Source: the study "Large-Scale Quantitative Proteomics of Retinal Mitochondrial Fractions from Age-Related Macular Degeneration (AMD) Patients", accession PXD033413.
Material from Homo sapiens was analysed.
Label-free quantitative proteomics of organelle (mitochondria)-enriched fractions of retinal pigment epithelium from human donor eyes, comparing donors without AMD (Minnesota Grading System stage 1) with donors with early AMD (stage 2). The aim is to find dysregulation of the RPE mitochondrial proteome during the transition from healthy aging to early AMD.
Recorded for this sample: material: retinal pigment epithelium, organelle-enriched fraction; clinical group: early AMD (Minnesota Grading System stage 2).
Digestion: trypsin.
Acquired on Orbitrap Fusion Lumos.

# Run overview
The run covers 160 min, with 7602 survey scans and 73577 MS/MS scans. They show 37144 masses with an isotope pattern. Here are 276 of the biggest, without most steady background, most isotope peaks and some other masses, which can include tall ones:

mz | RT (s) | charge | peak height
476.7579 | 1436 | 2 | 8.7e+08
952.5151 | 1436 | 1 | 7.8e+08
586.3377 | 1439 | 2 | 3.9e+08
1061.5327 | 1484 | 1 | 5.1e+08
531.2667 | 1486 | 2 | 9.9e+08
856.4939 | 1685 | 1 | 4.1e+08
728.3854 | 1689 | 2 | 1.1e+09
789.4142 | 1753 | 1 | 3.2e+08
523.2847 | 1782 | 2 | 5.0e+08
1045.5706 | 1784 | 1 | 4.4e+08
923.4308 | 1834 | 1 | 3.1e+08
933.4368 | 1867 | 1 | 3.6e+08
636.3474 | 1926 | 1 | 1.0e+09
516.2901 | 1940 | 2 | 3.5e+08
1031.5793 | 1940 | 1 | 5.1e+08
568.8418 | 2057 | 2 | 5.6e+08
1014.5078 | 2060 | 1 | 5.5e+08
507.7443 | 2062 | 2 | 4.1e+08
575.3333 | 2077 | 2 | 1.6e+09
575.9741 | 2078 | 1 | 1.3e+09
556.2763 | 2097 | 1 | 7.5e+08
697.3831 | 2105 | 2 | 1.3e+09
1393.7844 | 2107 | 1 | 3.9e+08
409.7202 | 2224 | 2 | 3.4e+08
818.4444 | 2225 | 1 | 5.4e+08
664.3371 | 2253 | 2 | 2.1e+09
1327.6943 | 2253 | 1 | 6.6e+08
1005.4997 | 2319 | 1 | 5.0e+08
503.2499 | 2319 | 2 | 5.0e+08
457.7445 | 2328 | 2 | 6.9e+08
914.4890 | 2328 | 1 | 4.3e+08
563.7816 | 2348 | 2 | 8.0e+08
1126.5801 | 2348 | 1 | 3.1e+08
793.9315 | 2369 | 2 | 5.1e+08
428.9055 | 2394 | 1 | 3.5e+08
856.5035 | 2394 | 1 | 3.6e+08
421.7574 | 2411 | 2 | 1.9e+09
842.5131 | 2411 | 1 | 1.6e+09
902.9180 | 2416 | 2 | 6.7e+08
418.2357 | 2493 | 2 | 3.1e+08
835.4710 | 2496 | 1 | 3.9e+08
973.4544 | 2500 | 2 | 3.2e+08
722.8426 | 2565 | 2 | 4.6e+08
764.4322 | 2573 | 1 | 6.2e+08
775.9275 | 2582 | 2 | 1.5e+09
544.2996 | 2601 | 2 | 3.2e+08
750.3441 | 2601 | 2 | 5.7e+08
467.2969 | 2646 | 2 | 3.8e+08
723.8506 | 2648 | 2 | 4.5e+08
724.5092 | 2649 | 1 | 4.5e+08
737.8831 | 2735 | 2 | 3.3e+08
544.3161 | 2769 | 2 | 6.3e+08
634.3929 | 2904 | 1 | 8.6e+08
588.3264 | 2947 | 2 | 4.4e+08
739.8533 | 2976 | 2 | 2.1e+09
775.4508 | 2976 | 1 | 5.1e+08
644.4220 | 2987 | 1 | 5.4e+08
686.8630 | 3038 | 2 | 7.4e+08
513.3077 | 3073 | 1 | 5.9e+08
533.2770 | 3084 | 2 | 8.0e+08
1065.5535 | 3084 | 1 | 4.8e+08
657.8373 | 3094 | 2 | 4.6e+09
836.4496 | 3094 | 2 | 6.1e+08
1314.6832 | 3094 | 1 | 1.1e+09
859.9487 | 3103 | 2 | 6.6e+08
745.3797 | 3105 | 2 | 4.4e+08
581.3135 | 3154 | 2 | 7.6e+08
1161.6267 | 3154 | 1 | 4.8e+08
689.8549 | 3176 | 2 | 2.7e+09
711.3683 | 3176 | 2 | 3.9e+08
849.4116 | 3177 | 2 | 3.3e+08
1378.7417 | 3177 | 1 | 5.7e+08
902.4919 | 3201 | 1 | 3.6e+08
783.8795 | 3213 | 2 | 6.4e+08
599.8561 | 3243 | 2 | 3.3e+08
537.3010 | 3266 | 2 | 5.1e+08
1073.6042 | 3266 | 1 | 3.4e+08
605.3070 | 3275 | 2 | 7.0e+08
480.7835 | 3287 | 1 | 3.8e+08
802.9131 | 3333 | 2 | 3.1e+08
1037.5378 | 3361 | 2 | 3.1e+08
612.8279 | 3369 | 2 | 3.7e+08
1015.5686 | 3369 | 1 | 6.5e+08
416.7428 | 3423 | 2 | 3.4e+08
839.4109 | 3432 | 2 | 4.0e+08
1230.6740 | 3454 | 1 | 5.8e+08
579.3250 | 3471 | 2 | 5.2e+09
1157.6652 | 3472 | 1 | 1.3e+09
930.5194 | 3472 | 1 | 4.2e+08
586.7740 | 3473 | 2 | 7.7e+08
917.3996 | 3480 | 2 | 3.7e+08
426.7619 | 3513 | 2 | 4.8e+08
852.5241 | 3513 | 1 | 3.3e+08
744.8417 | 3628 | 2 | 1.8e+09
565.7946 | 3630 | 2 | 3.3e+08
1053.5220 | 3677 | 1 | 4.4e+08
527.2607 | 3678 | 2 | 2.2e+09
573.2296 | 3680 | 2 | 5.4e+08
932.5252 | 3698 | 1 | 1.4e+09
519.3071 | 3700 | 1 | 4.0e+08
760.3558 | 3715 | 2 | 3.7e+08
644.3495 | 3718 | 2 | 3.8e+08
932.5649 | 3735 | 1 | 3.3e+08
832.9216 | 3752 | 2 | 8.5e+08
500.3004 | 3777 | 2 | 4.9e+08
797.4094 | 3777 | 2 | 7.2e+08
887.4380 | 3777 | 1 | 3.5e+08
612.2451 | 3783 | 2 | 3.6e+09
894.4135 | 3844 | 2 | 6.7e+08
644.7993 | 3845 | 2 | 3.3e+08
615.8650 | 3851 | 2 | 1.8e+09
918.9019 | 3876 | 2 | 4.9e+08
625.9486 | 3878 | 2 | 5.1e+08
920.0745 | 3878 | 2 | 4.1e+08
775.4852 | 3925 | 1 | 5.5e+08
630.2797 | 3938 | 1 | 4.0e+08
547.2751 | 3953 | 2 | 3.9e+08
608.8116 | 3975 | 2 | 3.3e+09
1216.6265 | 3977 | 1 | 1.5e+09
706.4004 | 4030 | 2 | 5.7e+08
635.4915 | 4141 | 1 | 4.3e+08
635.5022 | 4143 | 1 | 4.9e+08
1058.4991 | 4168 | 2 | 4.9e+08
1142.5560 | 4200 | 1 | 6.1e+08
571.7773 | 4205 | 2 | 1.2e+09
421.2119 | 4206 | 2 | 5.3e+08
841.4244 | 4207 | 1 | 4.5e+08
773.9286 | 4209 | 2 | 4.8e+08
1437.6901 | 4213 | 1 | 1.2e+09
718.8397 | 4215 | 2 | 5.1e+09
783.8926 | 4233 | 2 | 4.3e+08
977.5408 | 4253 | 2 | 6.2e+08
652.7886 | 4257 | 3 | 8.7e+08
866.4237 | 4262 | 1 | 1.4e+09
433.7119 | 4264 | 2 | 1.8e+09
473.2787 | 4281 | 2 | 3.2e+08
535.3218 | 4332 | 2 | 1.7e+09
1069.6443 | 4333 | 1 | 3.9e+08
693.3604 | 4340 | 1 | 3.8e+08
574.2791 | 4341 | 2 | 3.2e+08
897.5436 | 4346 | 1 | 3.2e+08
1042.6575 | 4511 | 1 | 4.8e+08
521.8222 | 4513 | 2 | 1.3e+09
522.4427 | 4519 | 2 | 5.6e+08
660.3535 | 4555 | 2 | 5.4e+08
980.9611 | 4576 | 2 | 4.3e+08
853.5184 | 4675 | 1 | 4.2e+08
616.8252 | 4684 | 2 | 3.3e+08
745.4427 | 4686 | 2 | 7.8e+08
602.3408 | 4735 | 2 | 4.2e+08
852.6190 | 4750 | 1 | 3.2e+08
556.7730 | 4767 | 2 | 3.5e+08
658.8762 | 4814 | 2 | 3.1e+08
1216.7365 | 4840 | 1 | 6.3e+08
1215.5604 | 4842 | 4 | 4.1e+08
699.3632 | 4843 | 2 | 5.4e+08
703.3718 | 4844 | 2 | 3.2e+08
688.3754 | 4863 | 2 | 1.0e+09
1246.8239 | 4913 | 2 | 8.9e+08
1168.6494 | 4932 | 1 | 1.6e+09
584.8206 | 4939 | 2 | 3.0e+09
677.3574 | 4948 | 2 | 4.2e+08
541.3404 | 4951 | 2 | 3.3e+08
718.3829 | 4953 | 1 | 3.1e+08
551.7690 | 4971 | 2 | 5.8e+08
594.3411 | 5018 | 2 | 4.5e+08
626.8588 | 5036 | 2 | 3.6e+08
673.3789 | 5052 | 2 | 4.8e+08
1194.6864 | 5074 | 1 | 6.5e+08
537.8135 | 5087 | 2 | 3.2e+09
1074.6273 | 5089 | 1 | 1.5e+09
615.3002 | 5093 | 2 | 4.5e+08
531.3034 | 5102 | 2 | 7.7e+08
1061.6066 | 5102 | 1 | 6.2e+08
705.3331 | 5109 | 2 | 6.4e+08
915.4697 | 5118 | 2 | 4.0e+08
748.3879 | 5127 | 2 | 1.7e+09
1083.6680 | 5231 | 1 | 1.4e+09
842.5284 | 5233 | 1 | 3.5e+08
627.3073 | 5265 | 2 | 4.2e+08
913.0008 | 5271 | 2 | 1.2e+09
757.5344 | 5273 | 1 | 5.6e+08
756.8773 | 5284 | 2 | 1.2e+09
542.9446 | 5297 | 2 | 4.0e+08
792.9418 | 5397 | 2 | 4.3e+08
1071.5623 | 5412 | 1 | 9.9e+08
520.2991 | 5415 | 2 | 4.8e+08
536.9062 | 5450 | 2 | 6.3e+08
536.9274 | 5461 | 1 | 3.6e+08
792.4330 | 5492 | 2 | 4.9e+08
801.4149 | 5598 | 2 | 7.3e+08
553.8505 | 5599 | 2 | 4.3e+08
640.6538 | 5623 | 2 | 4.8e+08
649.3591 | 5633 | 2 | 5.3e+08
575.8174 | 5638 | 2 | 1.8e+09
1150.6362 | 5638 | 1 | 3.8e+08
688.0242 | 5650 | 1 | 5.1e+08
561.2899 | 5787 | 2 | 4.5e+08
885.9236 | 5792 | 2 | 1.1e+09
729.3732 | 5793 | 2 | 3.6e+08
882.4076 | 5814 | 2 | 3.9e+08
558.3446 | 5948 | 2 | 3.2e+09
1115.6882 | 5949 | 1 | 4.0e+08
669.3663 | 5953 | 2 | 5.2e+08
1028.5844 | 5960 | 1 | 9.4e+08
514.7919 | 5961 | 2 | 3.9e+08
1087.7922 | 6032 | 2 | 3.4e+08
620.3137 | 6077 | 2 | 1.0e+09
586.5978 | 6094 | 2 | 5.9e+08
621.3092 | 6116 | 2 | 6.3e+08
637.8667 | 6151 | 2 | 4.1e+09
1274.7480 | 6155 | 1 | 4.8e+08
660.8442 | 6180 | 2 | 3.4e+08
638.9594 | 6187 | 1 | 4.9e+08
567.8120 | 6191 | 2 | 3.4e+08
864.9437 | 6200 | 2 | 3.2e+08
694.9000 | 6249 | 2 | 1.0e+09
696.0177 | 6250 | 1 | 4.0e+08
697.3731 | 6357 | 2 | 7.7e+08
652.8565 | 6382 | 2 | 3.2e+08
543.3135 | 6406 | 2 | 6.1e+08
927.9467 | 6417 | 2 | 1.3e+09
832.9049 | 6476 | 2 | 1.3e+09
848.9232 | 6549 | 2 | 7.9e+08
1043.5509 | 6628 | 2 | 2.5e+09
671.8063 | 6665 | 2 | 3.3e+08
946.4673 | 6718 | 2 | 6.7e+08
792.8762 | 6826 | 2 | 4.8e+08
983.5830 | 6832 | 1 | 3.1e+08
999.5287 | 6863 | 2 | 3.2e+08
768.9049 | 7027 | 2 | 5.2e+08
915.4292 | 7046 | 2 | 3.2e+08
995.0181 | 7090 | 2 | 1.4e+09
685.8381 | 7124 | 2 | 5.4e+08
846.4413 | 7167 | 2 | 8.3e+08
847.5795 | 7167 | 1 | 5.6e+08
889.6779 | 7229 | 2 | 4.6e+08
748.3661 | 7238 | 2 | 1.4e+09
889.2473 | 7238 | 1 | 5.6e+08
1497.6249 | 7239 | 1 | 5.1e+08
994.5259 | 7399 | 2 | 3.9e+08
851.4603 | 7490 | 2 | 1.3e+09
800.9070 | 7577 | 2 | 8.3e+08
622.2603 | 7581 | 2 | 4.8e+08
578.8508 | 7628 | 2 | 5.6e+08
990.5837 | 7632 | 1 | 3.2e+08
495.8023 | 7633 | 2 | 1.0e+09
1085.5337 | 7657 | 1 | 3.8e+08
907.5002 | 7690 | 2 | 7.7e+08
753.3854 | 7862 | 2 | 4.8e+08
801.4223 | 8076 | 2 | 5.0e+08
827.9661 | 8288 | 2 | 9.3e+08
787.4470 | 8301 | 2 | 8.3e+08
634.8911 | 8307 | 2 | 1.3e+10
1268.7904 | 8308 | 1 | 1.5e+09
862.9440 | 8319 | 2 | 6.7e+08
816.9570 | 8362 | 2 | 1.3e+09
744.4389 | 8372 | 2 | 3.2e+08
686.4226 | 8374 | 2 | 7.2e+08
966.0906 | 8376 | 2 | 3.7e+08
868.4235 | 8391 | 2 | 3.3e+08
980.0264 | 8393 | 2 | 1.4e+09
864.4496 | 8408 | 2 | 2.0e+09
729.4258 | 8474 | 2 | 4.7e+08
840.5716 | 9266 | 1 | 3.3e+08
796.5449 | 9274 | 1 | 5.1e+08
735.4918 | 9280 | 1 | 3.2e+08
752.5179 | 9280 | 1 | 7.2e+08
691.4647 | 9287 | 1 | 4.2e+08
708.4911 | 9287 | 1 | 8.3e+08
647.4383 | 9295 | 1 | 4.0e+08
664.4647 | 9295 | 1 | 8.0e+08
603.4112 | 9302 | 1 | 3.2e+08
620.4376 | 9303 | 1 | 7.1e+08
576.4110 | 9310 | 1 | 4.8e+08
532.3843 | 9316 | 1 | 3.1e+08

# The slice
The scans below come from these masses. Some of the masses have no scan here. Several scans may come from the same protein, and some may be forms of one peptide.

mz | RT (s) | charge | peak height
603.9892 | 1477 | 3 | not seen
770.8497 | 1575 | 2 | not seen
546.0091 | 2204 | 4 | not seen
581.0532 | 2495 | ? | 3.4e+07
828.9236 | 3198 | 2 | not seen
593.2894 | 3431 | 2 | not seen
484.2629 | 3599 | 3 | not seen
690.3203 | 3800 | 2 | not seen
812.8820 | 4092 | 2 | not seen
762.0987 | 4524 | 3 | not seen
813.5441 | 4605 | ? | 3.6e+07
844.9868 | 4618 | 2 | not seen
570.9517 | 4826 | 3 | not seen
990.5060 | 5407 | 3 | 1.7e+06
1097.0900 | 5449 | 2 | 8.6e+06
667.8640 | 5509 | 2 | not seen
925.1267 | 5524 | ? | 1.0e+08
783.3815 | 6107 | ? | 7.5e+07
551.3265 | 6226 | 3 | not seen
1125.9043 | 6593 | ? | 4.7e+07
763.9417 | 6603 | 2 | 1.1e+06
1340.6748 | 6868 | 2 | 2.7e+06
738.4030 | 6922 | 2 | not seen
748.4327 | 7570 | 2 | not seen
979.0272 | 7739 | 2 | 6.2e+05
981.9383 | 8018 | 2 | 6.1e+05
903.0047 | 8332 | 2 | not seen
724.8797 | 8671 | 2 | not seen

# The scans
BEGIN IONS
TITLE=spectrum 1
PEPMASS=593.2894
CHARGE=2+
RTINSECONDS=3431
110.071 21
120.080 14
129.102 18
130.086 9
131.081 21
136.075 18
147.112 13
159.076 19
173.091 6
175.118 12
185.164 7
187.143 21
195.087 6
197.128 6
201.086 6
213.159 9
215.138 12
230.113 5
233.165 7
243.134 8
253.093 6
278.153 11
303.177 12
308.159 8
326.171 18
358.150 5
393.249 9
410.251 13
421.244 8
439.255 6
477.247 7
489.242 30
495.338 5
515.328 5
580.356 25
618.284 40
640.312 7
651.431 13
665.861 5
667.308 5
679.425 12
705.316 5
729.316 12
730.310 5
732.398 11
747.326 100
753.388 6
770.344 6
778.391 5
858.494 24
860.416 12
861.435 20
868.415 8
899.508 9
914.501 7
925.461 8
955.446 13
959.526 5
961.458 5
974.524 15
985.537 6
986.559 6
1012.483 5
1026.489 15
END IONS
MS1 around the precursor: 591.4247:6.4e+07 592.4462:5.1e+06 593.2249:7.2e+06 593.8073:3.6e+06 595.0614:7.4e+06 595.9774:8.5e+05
Putative peptide: (-17.03)-QITIEEGEQR
Confidence: secure, 99%
Peak annotations: [(175.118, "y1"), (197.128, "a2"), (303.177, "y2"), (308.159, "b3-H2O"), (326.171, "b3"), (421.244, "b4-H2O"), (439.255, "b4"), (489.242, "y4"), (618.284, "y5"), (729.316, "y6-H2O"), (747.326, "y6"), (860.416, "y7"), (961.458, "y8")]
Apparently also in the isolation window: RPVGIGVYGHPSHLESEFEMK, charge 4, m/z 593.05; its peaks: y1 147.112, y2 278.153, b4 410.251, b6 580.356, b7 679.425, b9 899.508

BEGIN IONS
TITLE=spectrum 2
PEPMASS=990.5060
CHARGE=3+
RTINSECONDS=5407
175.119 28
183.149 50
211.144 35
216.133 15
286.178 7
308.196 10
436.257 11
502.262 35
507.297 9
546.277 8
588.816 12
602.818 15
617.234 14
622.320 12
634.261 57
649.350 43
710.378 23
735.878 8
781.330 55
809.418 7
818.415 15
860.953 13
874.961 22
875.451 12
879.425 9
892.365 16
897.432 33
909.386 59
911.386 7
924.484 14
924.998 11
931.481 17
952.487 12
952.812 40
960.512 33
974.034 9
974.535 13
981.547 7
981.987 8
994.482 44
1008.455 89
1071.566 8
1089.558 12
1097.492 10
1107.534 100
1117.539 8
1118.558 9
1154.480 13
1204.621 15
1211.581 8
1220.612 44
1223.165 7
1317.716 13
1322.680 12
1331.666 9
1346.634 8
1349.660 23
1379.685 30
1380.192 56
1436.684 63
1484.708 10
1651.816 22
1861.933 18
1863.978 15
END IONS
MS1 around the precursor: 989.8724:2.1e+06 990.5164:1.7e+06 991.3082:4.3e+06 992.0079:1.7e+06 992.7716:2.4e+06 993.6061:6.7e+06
Putative peptide: unknown
A peptide near this m/z would explain some peaks: IPPLQADKEDPISKSEIVVQFPC(+57.02)SDR, charge 3, m/z 990.17; its peaks: y1 175.119, b2 211.144, b3 308.196, y5 634.261, y6 781.330, y7 909.386, y8 1008.455, b11 1204.621, y10 1220.612, y11 1349.660, y12 1436.684, y14 1651.816

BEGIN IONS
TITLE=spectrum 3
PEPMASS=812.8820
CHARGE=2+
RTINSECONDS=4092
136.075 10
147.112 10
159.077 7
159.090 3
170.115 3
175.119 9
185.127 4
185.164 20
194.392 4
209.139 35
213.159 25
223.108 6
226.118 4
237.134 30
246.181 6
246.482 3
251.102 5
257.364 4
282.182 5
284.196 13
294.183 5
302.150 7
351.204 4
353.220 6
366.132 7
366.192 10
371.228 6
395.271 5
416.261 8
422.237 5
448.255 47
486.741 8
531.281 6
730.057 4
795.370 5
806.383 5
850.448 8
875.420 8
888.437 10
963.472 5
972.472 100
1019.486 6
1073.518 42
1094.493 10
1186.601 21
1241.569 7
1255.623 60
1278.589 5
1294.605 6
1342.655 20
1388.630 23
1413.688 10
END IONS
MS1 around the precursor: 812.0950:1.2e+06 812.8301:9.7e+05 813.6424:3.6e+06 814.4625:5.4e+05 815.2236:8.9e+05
Putative peptide: HVFFMNSC(+57.02)NLEVK
Confidence: secure, 99%
Peak annotations: [(147.112, "y1"), (209.139, "a2"), (237.134, "b2"), (246.181, "y2"), (366.192, "b3-H2O"), (1094.493, "y9"), (1241.569, "y10"), (1388.630, "y11")]

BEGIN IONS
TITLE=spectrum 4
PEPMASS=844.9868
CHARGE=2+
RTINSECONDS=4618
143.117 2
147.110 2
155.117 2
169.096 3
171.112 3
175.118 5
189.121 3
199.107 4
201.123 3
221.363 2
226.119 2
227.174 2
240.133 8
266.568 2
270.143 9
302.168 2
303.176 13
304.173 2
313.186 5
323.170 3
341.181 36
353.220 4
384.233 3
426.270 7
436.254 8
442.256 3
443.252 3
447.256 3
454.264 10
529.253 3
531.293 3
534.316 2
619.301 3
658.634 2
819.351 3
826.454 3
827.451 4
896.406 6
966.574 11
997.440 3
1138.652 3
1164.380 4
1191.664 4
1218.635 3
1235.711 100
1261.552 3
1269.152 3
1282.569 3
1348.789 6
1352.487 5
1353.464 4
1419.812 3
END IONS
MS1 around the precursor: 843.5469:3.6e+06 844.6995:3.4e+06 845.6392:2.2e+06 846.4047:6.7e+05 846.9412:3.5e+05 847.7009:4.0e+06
Putative peptide: TPAAIPATPVAVSQPIR
Confidence: secure, 99%
Peak annotations: [(169.096, "PA internal"), (171.112, "a2"), (175.118, "y1"), (199.107, "b2"), (226.119, "QP internal"), (240.133, "PAA internal"), (270.143, "b3"), (313.186, "a4"), (323.170, "b4-H2O"), (341.181, "b4"), (353.220, "PAAI internal"), (426.270, "a5"), (436.254, "b5-H2O"), (454.264, "b5"), (534.316, "y10++"), (966.574, "y9"), (1138.652, "y11"), (1235.711, "y12"), (1348.789, "y13"), (1419.812, "y14")]

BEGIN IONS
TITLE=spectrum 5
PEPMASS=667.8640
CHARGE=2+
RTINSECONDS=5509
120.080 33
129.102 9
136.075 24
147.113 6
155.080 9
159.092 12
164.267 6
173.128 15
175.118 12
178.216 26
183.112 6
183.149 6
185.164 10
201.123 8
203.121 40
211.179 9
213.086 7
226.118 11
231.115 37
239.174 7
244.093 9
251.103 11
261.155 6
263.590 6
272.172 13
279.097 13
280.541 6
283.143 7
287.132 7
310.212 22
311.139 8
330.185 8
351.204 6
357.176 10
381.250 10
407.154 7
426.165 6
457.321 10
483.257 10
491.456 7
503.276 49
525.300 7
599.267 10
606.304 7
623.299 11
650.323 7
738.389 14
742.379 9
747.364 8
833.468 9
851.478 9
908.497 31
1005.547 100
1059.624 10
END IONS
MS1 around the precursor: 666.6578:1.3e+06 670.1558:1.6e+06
Putative peptide: MVVPGLD(-18.01)GAQIPR
Confidence: probable, 85%
Peak annotations: [(155.080, "PG internal"), (175.118, "y1"), (203.121, "a2"), (231.115, "b2"), (272.172, "y2"), (330.185, "b3"), (503.276, "y10++"), (738.389, "y7"), (833.468, "y8-H2O"), (851.478, "y8"), (908.497, "y9"), (1005.547, "y10")]

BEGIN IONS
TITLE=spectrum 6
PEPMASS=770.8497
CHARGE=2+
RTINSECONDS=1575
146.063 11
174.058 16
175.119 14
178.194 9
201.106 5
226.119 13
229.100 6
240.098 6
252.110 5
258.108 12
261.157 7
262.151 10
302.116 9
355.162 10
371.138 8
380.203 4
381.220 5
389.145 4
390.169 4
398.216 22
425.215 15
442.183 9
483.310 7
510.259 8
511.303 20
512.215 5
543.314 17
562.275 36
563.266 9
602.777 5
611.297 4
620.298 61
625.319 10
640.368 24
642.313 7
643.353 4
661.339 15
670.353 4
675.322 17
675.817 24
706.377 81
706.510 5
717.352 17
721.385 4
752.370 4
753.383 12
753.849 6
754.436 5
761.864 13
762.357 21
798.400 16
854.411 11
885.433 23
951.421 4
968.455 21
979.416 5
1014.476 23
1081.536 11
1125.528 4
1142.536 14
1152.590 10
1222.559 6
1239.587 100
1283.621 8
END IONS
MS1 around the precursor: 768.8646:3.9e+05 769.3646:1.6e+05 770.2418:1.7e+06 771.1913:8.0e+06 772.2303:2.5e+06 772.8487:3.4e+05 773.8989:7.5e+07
Putative peptide: (+42.01)-MQPQESHVHYSR
Confidence: secure, 99%
Peak annotations: [(146.063, "a1"), (174.058, "b1"), (175.119, "y1"), (226.119, "QP internal"), (240.098, "QE-H2O internal"), (258.108, "QE internal"), (262.151, "y2"), (302.116, "b2"), (355.162, "PQE internal"), (425.215, "y3"), (562.275, "y4"), (611.297, "y10-H2O++"), (620.298, "y10++"), (661.339, "y5"), (675.322, "y11-H2O++"), (675.817, "y11-NH3++"), (798.400, "y6"), (885.433, "y7"), (1014.476, "y8"), (1142.536, "y9"), (1222.559, "y10-NH3"), (1239.587, "y10")]

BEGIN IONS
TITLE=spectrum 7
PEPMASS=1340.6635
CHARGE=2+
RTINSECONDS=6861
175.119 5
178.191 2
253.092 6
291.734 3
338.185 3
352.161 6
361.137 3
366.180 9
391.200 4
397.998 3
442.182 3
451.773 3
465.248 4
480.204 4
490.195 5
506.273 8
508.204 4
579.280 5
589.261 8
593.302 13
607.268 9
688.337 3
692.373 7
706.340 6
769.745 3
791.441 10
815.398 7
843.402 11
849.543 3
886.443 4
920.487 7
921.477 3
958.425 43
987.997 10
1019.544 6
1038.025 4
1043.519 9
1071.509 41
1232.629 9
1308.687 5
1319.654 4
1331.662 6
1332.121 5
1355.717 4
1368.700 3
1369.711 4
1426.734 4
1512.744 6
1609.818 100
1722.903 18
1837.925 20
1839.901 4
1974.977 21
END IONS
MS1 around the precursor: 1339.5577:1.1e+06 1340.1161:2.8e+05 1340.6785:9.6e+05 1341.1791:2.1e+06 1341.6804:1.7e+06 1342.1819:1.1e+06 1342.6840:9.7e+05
Putative peptide: TDGSFVVHDIPSGSYVVEVVSPAYR
Confidence: secure, 99%
Peak annotations: [(175.119, "y1"), (253.092, "HD internal"), (338.185, "y2"), (352.161, "VHD internal"), (361.137, "b4"), (391.200, "GSFV internal"), (465.248, "VHDI internal"), (490.195, "b5-H2O"), (506.273, "y4"), (508.204, "b5"), (579.280, "a6"), (589.261, "b6-H2O"), (593.302, "y5"), (607.268, "b6"), (688.337, "b7-H2O"), (692.373, "y6"), (706.340, "b7"), (791.441, "y7"), (815.398, "a8"), (843.402, "b8"), (920.487, "y8"), (958.425, "b9"), (987.997, "y18++"), (1019.544, "y9"), (1043.519, "a10"), (1071.509, "b10"), (1232.629, "y23++"), (1331.662, "parent-H2O++"), (1368.700, "y12"), (1369.711, "y12 isotope"), (1609.818, "y15"), (1722.903, "y16"), (1837.925, "y17"), (1974.977, "y18")]

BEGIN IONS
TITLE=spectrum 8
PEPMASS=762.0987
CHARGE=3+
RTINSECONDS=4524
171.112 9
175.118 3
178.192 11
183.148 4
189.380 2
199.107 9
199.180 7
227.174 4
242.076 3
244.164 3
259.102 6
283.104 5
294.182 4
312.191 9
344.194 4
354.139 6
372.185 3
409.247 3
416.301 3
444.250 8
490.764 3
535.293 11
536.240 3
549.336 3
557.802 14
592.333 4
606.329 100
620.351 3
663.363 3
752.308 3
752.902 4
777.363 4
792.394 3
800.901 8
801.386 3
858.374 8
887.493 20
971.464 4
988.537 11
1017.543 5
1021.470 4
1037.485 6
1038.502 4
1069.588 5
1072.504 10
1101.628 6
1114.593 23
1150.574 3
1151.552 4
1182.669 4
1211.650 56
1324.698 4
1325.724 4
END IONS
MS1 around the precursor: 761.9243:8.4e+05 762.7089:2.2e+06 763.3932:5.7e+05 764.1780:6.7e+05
Putative peptide: RPLM(+15.99)VLGSQALLTPTSADKLR picked at isotope +1
Confidence: probable, 85%
Peak annotations: [(175.118, "y1"), (416.301, "y3"), (444.250, "y8++"), (490.764, "b9-H2O++"), (535.293, "b10++"), (887.493, "y8"), (988.537, "y9"), (1069.588, "b10"), (1101.628, "y10"), (1182.669, "b11")]

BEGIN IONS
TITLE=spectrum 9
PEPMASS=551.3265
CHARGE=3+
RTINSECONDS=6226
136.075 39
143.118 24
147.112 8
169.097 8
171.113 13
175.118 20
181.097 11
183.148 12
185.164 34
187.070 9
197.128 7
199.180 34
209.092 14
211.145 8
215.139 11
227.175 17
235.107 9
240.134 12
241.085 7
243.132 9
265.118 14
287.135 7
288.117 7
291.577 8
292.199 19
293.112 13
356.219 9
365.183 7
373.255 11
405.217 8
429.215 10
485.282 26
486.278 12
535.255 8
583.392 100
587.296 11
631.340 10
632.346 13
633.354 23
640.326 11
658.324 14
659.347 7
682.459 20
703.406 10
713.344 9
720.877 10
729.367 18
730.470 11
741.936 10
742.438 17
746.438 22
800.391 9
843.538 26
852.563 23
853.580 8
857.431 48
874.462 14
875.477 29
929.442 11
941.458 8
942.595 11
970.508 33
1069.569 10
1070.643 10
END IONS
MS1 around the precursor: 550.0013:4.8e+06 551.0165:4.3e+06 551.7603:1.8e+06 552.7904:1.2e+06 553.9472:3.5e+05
Putative peptide: RFGPEAAAGLVPLVVR
Confidence: secure, 99%
Peak annotations: [(175.118, "y1"), (292.199, "y5++"), (365.183, "b7++"), (373.255, "y3"), (429.215, "b9++"), (583.392, "y5"), (587.296, "b5"), (640.326, "b6-H2O"), (658.324, "b6"), (682.459, "y6"), (729.367, "b7"), (852.563, "y8"), (857.431, "b9"), (970.508, "b10"), (1069.569, "b11")]

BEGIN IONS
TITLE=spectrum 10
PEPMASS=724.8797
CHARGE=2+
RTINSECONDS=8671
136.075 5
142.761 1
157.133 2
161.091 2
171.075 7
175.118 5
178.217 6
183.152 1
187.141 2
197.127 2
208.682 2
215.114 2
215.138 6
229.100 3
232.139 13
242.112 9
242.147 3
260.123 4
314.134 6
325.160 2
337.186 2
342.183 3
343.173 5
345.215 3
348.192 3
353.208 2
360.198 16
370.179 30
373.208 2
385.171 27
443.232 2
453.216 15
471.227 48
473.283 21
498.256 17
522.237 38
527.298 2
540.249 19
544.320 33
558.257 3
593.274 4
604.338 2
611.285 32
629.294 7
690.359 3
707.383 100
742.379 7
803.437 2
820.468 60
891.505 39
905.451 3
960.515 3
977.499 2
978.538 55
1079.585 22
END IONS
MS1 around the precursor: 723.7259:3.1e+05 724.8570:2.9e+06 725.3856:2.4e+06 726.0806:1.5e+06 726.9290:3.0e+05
Putative peptide: C(+39.99)LLTSAIYALQGR
Confidence: favoured, 70%
Peak annotations: [(136.075, "immonium Y"), (175.118, "y1"), (197.127, "LT-H2O internal"), (215.114, "y2-NH3"), (215.138, "LT internal"), (229.100, "a2"), (232.139, "y2"), (242.112, "TSA-H2O internal"), (260.123, "TSA internal"), (342.183, "a3"), (343.173, "y3-NH3"), (348.192, "AIY internal"), (360.198, "y3"), (370.179, "b3"), (373.208, "LTSA internal"), (443.232, "a4"), (453.216, "b4-H2O"), (471.227, "b4"), (473.283, "y4"), (527.298, "y5-NH3"), (540.249, "b5-H2O"), (544.320, "y5"), (558.257, "b5"), (611.285, "b6-H2O"), (629.294, "b6"), (690.359, "y6-NH3"), (707.383, "y6"), (742.379, "b7"), (803.437, "y7-NH3"), (820.468, "y7"), (891.505, "y8"), (905.451, "b8"), (978.538, "y9"), (1079.585, "y10")]

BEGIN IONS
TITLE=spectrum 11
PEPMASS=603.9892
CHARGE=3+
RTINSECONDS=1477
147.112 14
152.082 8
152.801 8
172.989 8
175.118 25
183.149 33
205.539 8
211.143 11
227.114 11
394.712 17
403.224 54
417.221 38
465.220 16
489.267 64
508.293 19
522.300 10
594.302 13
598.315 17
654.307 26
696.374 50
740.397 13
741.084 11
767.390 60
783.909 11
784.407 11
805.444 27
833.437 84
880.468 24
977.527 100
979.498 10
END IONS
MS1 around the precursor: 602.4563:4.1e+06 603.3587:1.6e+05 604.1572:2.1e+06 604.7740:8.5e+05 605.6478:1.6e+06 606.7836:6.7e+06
Putative peptide: SRPLANGHPILNNNHR
Confidence: probable, 90%
Peak annotations: [(175.118, "y1"), (183.149, "PL-CO internal"), (211.143, "PL internal"), (227.114, "b2-NH3"), (417.221, "b8++"), (489.267, "y8++"), (508.293, "b5-NH3"), (598.315, "parent-NH3+++"), (654.307, "y5"), (696.374, "b7"), (767.390, "y6"), (783.909, "y14++"), (784.407, "y14++ isotope"), (805.444, "a8"), (833.437, "b8"), (880.468, "y7"), (977.527, "y8")]

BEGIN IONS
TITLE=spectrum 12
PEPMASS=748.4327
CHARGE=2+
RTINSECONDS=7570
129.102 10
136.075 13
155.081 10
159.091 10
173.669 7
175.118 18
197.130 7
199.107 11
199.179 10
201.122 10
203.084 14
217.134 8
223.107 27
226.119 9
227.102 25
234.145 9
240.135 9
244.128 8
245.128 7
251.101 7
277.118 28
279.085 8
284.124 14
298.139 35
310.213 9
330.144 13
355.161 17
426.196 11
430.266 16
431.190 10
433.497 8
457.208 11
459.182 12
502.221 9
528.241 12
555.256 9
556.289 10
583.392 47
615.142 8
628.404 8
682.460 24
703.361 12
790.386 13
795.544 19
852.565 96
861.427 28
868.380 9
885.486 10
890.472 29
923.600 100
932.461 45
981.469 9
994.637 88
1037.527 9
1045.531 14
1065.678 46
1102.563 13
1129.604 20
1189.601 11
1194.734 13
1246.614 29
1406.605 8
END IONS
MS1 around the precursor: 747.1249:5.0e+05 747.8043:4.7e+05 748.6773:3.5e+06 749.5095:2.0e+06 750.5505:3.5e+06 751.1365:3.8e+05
Relative to scan 9, this peptide measures about 156.11 Da lighter. Shared peaks include scan 9's y1, y5, y6 and y8. Moved by the same mass: scan 9's b5 to 431.190 (b4 here), b6 to 502.221 (b5 here).
Putative peptide: FGPEAAAGLVPLVVR
Confidence: secure, 99%
Peak annotations: [(155.081, "GP internal"), (175.118, "y1"), (197.130, "VP internal"), (199.107, "PE-CO internal"), (227.102, "PE internal"), (284.124, "GPE internal"), (298.139, "PEA internal"), (310.213, "LVP internal"), (355.161, "GPEA internal"), (431.190, "b4"), (502.221, "b5"), (555.256, "b6-H2O"), (583.392, "y5"), (682.460, "y6"), (795.544, "y7"), (852.565, "y8"), (923.600, "y9"), (994.637, "y10"), (1065.678, "y11"), (1194.734, "y12")]

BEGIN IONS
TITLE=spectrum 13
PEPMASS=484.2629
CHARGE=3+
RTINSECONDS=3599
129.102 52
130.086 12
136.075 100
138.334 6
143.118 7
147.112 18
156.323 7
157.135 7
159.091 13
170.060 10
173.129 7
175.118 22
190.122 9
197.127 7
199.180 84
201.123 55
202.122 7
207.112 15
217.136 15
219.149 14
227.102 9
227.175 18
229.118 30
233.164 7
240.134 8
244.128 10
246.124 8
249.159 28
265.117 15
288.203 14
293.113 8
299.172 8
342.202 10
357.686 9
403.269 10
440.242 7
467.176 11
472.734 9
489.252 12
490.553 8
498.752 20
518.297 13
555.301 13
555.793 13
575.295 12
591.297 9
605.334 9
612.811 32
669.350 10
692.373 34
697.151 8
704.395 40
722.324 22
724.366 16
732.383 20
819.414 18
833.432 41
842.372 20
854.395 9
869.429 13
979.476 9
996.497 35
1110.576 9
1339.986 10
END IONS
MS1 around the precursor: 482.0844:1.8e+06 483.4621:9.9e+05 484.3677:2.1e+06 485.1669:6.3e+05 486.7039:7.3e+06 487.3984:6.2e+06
Putative peptide: LLDLYESVDKQK
Confidence: secure, 99%
Peak annotations: [(129.102, "y1-H2O"), (130.086, "y1-NH3"), (136.075, "immonium Y"), (147.112, "y1"), (199.180, "a2"), (201.123, "LD-CO internal"), (227.175, "b2"), (229.118, "LD internal"), (244.128, "DK internal"), (265.117, "YE-CO internal"), (293.113, "YE internal"), (342.202, "b3"), (403.269, "y3"), (498.752, "y8++"), (518.297, "y4"), (555.301, "y9++"), (612.811, "y10++"), (669.350, "y11++"), (704.395, "y6"), (833.432, "y7"), (979.476, "y8-NH3"), (996.497, "y8")]

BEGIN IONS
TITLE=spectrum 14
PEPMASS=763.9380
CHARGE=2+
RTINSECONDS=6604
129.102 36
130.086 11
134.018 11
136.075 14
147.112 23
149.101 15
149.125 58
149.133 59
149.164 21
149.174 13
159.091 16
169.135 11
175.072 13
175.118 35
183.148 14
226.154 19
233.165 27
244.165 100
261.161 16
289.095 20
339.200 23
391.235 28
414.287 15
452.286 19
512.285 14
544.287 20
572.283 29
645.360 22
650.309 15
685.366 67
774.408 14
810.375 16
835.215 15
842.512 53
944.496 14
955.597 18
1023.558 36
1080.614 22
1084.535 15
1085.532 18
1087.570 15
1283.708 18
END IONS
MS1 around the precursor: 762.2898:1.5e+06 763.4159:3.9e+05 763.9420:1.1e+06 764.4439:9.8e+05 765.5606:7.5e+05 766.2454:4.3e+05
Putative peptide: LFSSHLPIQLFPK
Confidence: secure, 99%
Peak annotations: [(129.102, "y1-H2O"), (130.086, "y1-NH3"), (147.112, "y1"), (175.072, "SS internal"), (226.154, "y2-H2O"), (233.165, "a2"), (244.165, "y2"), (261.161, "b2"), (339.200, "PIQ internal"), (391.235, "y3"), (452.286, "LPIQ internal"), (512.285, "b9++"), (544.287, "a5"), (572.283, "b5"), (685.366, "b6"), (842.512, "y7"), (955.597, "y8"), (1023.558, "b9"), (1283.708, "b11")]

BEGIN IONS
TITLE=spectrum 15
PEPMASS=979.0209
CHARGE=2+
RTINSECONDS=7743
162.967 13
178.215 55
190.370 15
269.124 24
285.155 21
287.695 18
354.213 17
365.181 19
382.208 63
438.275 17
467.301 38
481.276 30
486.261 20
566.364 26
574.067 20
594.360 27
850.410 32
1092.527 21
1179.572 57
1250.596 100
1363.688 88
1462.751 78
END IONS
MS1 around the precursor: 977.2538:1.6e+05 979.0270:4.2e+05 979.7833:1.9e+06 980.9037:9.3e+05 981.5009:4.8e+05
Putative peptide: LPNGLVIASLENYSPVS(+27.99)R
Confidence: outside chance, 35%
Peak annotations: [(269.124, "PNG internal"), (285.155, "NGL internal"), (354.213, "a4"), (365.181, "b4-NH3"), (382.208, "b4"), (481.276, "PNGLV internal"), (486.261, "y4"), (566.364, "a6"), (594.360, "b6"), (850.410, "y7"), (1092.527, "y9"), (1179.572, "y10"), (1250.596, "y11"), (1363.688, "y12"), (1462.751, "y13")]

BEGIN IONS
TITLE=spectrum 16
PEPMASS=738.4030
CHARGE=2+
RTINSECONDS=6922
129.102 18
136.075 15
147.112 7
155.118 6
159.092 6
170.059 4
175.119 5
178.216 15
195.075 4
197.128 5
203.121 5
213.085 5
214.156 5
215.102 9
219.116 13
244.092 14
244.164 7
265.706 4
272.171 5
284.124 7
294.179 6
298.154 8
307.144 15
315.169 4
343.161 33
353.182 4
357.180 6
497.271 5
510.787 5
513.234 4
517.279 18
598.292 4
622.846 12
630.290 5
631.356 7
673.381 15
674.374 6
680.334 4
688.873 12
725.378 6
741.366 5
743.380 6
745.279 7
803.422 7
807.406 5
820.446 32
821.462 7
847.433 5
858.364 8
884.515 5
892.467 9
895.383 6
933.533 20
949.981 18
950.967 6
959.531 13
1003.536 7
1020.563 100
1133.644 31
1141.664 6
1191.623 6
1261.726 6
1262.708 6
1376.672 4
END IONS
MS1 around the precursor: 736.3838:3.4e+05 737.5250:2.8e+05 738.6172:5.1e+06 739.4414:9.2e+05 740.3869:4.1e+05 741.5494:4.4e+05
Putative peptide: VDQLSLFRPLC(+57.02)K
Confidence: secure, 99%
Peak annotations: [(129.102, "y1-H2O"), (147.112, "y1"), (215.102, "b2"), (244.092, "DQ internal"), (307.144, "y2"), (315.169, "a3"), (343.161, "b3"), (510.787, "y8++"), (517.279, "y4"), (622.846, "y10-NH3++"), (631.356, "y10++"), (673.381, "y5"), (688.873, "y11++"), (803.422, "b7"), (820.446, "y6"), (933.533, "y7"), (959.531, "b8"), (1003.536, "y8-NH3"), (1020.563, "y8"), (1133.644, "y9")]

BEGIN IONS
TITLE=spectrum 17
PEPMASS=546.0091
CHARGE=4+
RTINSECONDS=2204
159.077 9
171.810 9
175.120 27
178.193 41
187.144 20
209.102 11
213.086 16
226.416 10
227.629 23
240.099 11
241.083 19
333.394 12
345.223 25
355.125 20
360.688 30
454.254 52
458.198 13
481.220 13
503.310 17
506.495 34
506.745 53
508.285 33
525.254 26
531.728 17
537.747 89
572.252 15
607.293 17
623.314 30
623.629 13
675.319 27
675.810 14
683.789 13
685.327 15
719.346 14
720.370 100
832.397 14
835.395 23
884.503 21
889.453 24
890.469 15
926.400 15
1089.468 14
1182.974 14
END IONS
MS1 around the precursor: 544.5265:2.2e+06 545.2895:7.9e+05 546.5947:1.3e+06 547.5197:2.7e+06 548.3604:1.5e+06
Putative peptide: SAHEFLFHYC(+57.02)GQHLHAAR
Confidence: probable, 90%
Peak annotations: [(159.077, "b2"), (175.120, "y1"), (227.629, "y4++"), (454.254, "y4"), (506.495, "y16++++"), (506.745, "y16++++ isotope"), (525.254, "y9++"), (572.252, "b5"), (675.319, "y11++"), (685.327, "b6"), (832.397, "b7")]

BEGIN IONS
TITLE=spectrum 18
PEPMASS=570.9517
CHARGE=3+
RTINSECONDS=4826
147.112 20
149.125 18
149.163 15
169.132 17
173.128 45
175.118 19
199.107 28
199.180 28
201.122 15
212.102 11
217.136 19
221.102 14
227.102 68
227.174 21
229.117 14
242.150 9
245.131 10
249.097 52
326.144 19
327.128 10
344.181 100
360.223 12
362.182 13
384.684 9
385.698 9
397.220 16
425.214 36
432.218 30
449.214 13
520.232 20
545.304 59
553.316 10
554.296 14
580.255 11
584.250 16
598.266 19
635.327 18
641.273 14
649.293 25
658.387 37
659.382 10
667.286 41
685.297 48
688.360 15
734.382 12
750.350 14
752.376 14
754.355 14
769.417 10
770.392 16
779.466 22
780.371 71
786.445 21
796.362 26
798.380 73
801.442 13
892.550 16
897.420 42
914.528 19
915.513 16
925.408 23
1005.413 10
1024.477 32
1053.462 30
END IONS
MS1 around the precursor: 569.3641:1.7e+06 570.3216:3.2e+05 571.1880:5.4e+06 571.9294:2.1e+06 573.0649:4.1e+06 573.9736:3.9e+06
Putative peptide: FSREEFEQILQER
Confidence: secure, 99%
Peak annotations: [(175.118, "y1"), (432.218, "y3"), (545.304, "y4"), (649.293, "b5"), (658.387, "y5"), (769.417, "y6-NH3"), (786.445, "y6"), (796.362, "b6"), (925.408, "b7"), (1053.462, "b8")]
Apparently also in the isolation window: SLMDHTIPEV, charge 2, m/z 571.28; its peaks: b2 201.122, y3 344.181, b5 584.250, b6 685.297, b7 798.380, b9 1024.477

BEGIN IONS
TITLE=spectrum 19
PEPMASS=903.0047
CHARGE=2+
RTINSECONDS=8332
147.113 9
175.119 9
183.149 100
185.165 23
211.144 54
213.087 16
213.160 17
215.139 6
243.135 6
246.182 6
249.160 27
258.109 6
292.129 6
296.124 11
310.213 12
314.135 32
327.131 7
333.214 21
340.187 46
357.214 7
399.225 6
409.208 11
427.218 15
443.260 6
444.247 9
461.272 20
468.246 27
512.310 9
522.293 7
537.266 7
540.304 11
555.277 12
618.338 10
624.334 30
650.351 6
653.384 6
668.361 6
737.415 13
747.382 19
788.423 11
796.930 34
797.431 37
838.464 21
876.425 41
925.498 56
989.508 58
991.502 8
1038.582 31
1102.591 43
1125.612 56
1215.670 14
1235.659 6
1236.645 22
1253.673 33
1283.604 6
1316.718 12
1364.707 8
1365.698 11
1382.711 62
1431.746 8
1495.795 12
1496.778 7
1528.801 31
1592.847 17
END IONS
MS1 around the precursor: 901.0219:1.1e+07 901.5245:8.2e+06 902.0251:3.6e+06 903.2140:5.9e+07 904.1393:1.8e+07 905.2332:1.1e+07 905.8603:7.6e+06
Putative peptide: VLPIEQSLSTLYQSVK
Confidence: secure, 99%
Peak annotations: [(147.113, "y1"), (183.149, "LP-CO internal"), (185.165, "a2"), (211.144, "LP internal"), (213.160, "b2"), (215.139, "TL internal"), (243.135, "IE internal"), (246.182, "y2"), (258.109, "EQ internal"), (292.129, "YQ internal"), (310.213, "b3"), (333.214, "y3"), (340.187, "PIE internal"), (443.260, "y4-H2O"), (444.247, "y4-NH3"), (461.272, "y4"), (468.246, "PIEQ internal"), (555.277, "PIEQS internal"), (618.338, "y11-H2O++"), (624.334, "y5"), (668.361, "PIEQSL internal"), (737.415, "y6"), (788.423, "y14-NH3++"), (796.930, "y14++"), (797.431, "y14++ isotope"), (838.464, "y7"), (925.498, "y8"), (1038.582, "y9"), (1125.612, "y10"), (1235.659, "y11-H2O"), (1236.645, "y11-NH3"), (1253.673, "y11"), (1364.707, "y12-H2O"), (1365.698, "y12-NH3"), (1382.711, "y12"), (1495.795, "y13"), (1592.847, "y14")]

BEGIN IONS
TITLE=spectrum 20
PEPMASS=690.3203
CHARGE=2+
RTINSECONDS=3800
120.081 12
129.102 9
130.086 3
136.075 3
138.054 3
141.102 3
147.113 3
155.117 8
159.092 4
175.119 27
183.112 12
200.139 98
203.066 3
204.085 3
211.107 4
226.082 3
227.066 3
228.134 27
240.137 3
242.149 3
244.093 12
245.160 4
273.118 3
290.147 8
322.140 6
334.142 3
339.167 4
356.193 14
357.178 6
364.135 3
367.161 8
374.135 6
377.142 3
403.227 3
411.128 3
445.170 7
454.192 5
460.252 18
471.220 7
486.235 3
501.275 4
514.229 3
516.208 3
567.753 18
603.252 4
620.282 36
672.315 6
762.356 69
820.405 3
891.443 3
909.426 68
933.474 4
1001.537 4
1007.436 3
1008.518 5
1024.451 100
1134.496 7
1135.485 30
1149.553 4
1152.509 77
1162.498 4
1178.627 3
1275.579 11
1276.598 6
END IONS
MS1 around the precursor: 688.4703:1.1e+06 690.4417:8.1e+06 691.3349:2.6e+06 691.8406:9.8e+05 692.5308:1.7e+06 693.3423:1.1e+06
Putative peptide: NLQDFAAC(+57.02)GIDR
Confidence: secure, 99%
Peak annotations: [(120.081, "immonium F"), (175.119, "y1"), (200.139, "a2"), (211.107, "b2-NH3"), (228.134, "b2"), (242.149, "LQ internal"), (244.093, "QD internal"), (273.118, "y2-NH3"), (290.147, "y2"), (334.142, "DFA internal"), (339.167, "b3-NH3"), (356.193, "b3"), (357.178, "LQD internal"), (403.227, "y3"), (454.192, "b4-NH3"), (460.252, "y4"), (471.220, "b4"), (567.753, "y10-H2O++"), (603.252, "y5-NH3"), (620.282, "y5"), (762.356, "y7"), (909.426, "y8"), (1024.451, "y9"), (1134.496, "y10-H2O"), (1135.485, "y10-NH3"), (1152.509, "y10")]

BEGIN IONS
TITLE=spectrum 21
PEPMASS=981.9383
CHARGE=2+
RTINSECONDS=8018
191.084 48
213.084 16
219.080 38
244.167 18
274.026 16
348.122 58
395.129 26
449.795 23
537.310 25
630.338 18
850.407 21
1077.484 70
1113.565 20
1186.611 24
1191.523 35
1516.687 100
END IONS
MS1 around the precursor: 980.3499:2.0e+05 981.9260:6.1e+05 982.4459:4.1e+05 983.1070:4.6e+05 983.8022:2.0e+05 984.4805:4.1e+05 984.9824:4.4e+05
Putative peptide: SMEVPDLNPFTC(+57.02)YSFR
Confidence: probable, 90%
Peak annotations: [(191.084, "a2"), (219.080, "b2"), (348.122, "b3"), (1077.484, "y8"), (1191.523, "y9"), (1516.687, "y12")]

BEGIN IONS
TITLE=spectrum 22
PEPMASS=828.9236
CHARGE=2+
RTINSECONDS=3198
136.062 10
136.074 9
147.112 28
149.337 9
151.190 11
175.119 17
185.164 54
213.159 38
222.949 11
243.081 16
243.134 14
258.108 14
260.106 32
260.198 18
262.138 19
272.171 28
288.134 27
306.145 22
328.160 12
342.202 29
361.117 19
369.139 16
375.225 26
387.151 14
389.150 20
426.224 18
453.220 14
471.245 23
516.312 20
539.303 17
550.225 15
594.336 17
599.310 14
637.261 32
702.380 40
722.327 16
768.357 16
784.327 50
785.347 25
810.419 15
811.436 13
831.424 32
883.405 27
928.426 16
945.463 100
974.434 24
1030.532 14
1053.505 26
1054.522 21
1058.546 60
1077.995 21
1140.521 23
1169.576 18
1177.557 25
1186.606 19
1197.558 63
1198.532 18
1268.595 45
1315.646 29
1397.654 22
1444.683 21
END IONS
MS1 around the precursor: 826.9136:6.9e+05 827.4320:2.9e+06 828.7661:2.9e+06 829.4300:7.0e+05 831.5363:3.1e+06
Putative peptide: VLEEQINEGEQQLK
Confidence: secure, 99%
Peak annotations: [(147.112, "y1"), (185.164, "a2"), (213.159, "b2"), (260.198, "y2"), (342.202, "b3"), (369.139, "EEQ-H2O internal"), (387.151, "EEQ internal"), (471.245, "b4"), (516.312, "y4"), (702.380, "y6"), (831.424, "y7"), (945.463, "y8"), (1058.546, "y9"), (1169.576, "y10-NH3"), (1186.606, "y10"), (1315.646, "y11"), (1397.654, "b12"), (1444.683, "y12")]
Apparently also in the isolation window: VC(+57.02)EAGSGLVFSC(+57.02)QDK, charge 2, m/z 828.87; its peaks: b2 260.106, y2 262.138, b3 389.150, y4 550.225, y5 637.261, y6 784.327, y9 1053.505, y11 1197.558, y12 1268.595

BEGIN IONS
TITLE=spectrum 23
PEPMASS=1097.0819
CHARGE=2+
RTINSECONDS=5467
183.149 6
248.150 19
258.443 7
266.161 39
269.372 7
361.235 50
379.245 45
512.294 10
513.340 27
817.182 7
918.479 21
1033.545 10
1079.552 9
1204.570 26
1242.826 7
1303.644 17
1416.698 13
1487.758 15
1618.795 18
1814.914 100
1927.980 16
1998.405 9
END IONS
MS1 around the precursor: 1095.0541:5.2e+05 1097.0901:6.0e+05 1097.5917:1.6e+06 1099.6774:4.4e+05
Putative peptide: HKIPVMALVGNDAGWTQISR
Confidence: probable, 90%
Peak annotations: [(248.150, "b2-H2O"), (266.161, "b2"), (361.235, "b3-H2O"), (379.245, "b3"), (918.479, "y8"), (1204.570, "y11"), (1303.644, "y12"), (1487.758, "y14"), (1618.795, "y15"), (1814.914, "y17")]

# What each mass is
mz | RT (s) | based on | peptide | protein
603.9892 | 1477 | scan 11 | SRPLANGHPILNNNHR | CERS2
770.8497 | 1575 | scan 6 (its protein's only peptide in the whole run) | (+42.01)-MQPQESHVHYSR | SMIM1 (rests on one peptide)
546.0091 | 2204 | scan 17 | SAHEFLFHYC(+57.02)GQHLHAAR | ARSD
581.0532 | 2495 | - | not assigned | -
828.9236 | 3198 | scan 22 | VLEEQINEGEQQLK | SNX4
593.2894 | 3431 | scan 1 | (-17.03)-QITIEEGEQR | RAB6B
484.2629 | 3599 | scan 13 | LLDLYESVDKQK | SKIC3
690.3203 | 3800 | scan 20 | NLQDFAAC(+57.02)GIDR | PROM1
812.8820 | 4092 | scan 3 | HVFFMNSC(+57.02)NLEVK | SLC44A3
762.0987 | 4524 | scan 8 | RPLM(+15.99)VLGSQALLTPTSADKLR picked at isotope +1 | ILVBL
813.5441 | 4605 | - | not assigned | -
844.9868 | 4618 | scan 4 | TPAAIPATPVAVSQPIR | AFDN
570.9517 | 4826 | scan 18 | FSREEFEQILQER | RILP
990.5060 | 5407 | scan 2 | not assigned | -
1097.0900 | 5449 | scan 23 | HKIPVMALVGNDAGWTQISR | ILVBL
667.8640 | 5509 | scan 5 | MVVPGLD(-18.01)GAQIPR | FASN
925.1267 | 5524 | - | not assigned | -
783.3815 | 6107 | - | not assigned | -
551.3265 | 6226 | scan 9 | RFGPEAAAGLVPLVVR | RILP
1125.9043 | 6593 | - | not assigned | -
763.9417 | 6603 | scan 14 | LFSSHLPIQLFPK | SULT2A1
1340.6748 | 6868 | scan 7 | TDGSFVVHDIPSGSYVVEVVSPAYR | EMC7
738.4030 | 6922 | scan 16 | VDQLSLFRPLC(+57.02)K | ILVBL
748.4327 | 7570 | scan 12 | FGPEAAAGLVPLVVR | RILP
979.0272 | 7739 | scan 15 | LPNGLVIASLENYSPVS(+27.99)R (only a guess) | UQCRC2, if the peptide is right
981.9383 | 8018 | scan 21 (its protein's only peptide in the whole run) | SMEVPDLNPFTC(+57.02)YSFR | SDK2 (rests on one peptide)
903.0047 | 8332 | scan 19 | VLPIEQSLSTLYQSVK | PROM1
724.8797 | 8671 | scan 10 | C(+39.99)LLTSAIYALQGR (uncertain) | SKIC3, if the peptide is right

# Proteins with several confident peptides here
- Scans 8, 16 and 23: 3 peptides of 2-hydroxyacyl-CoA lyase 2 (ILVBL, A1L0T0). These scans cover residues 163-174, 285-305 and 537-556 of its 632 residues.
- Scans 9, 12 and 18: 3 peptides of Rab-interacting lysosomal protein (RILP, Q96NA2). These scans cover residues 45-60 and 243-255 of its 401 residues.
- Scans 19 and 20: 2 peptides of Prominin-1 (PROM1, O43490). These scans cover residues 617-628 and 685-700 of its 865 residues.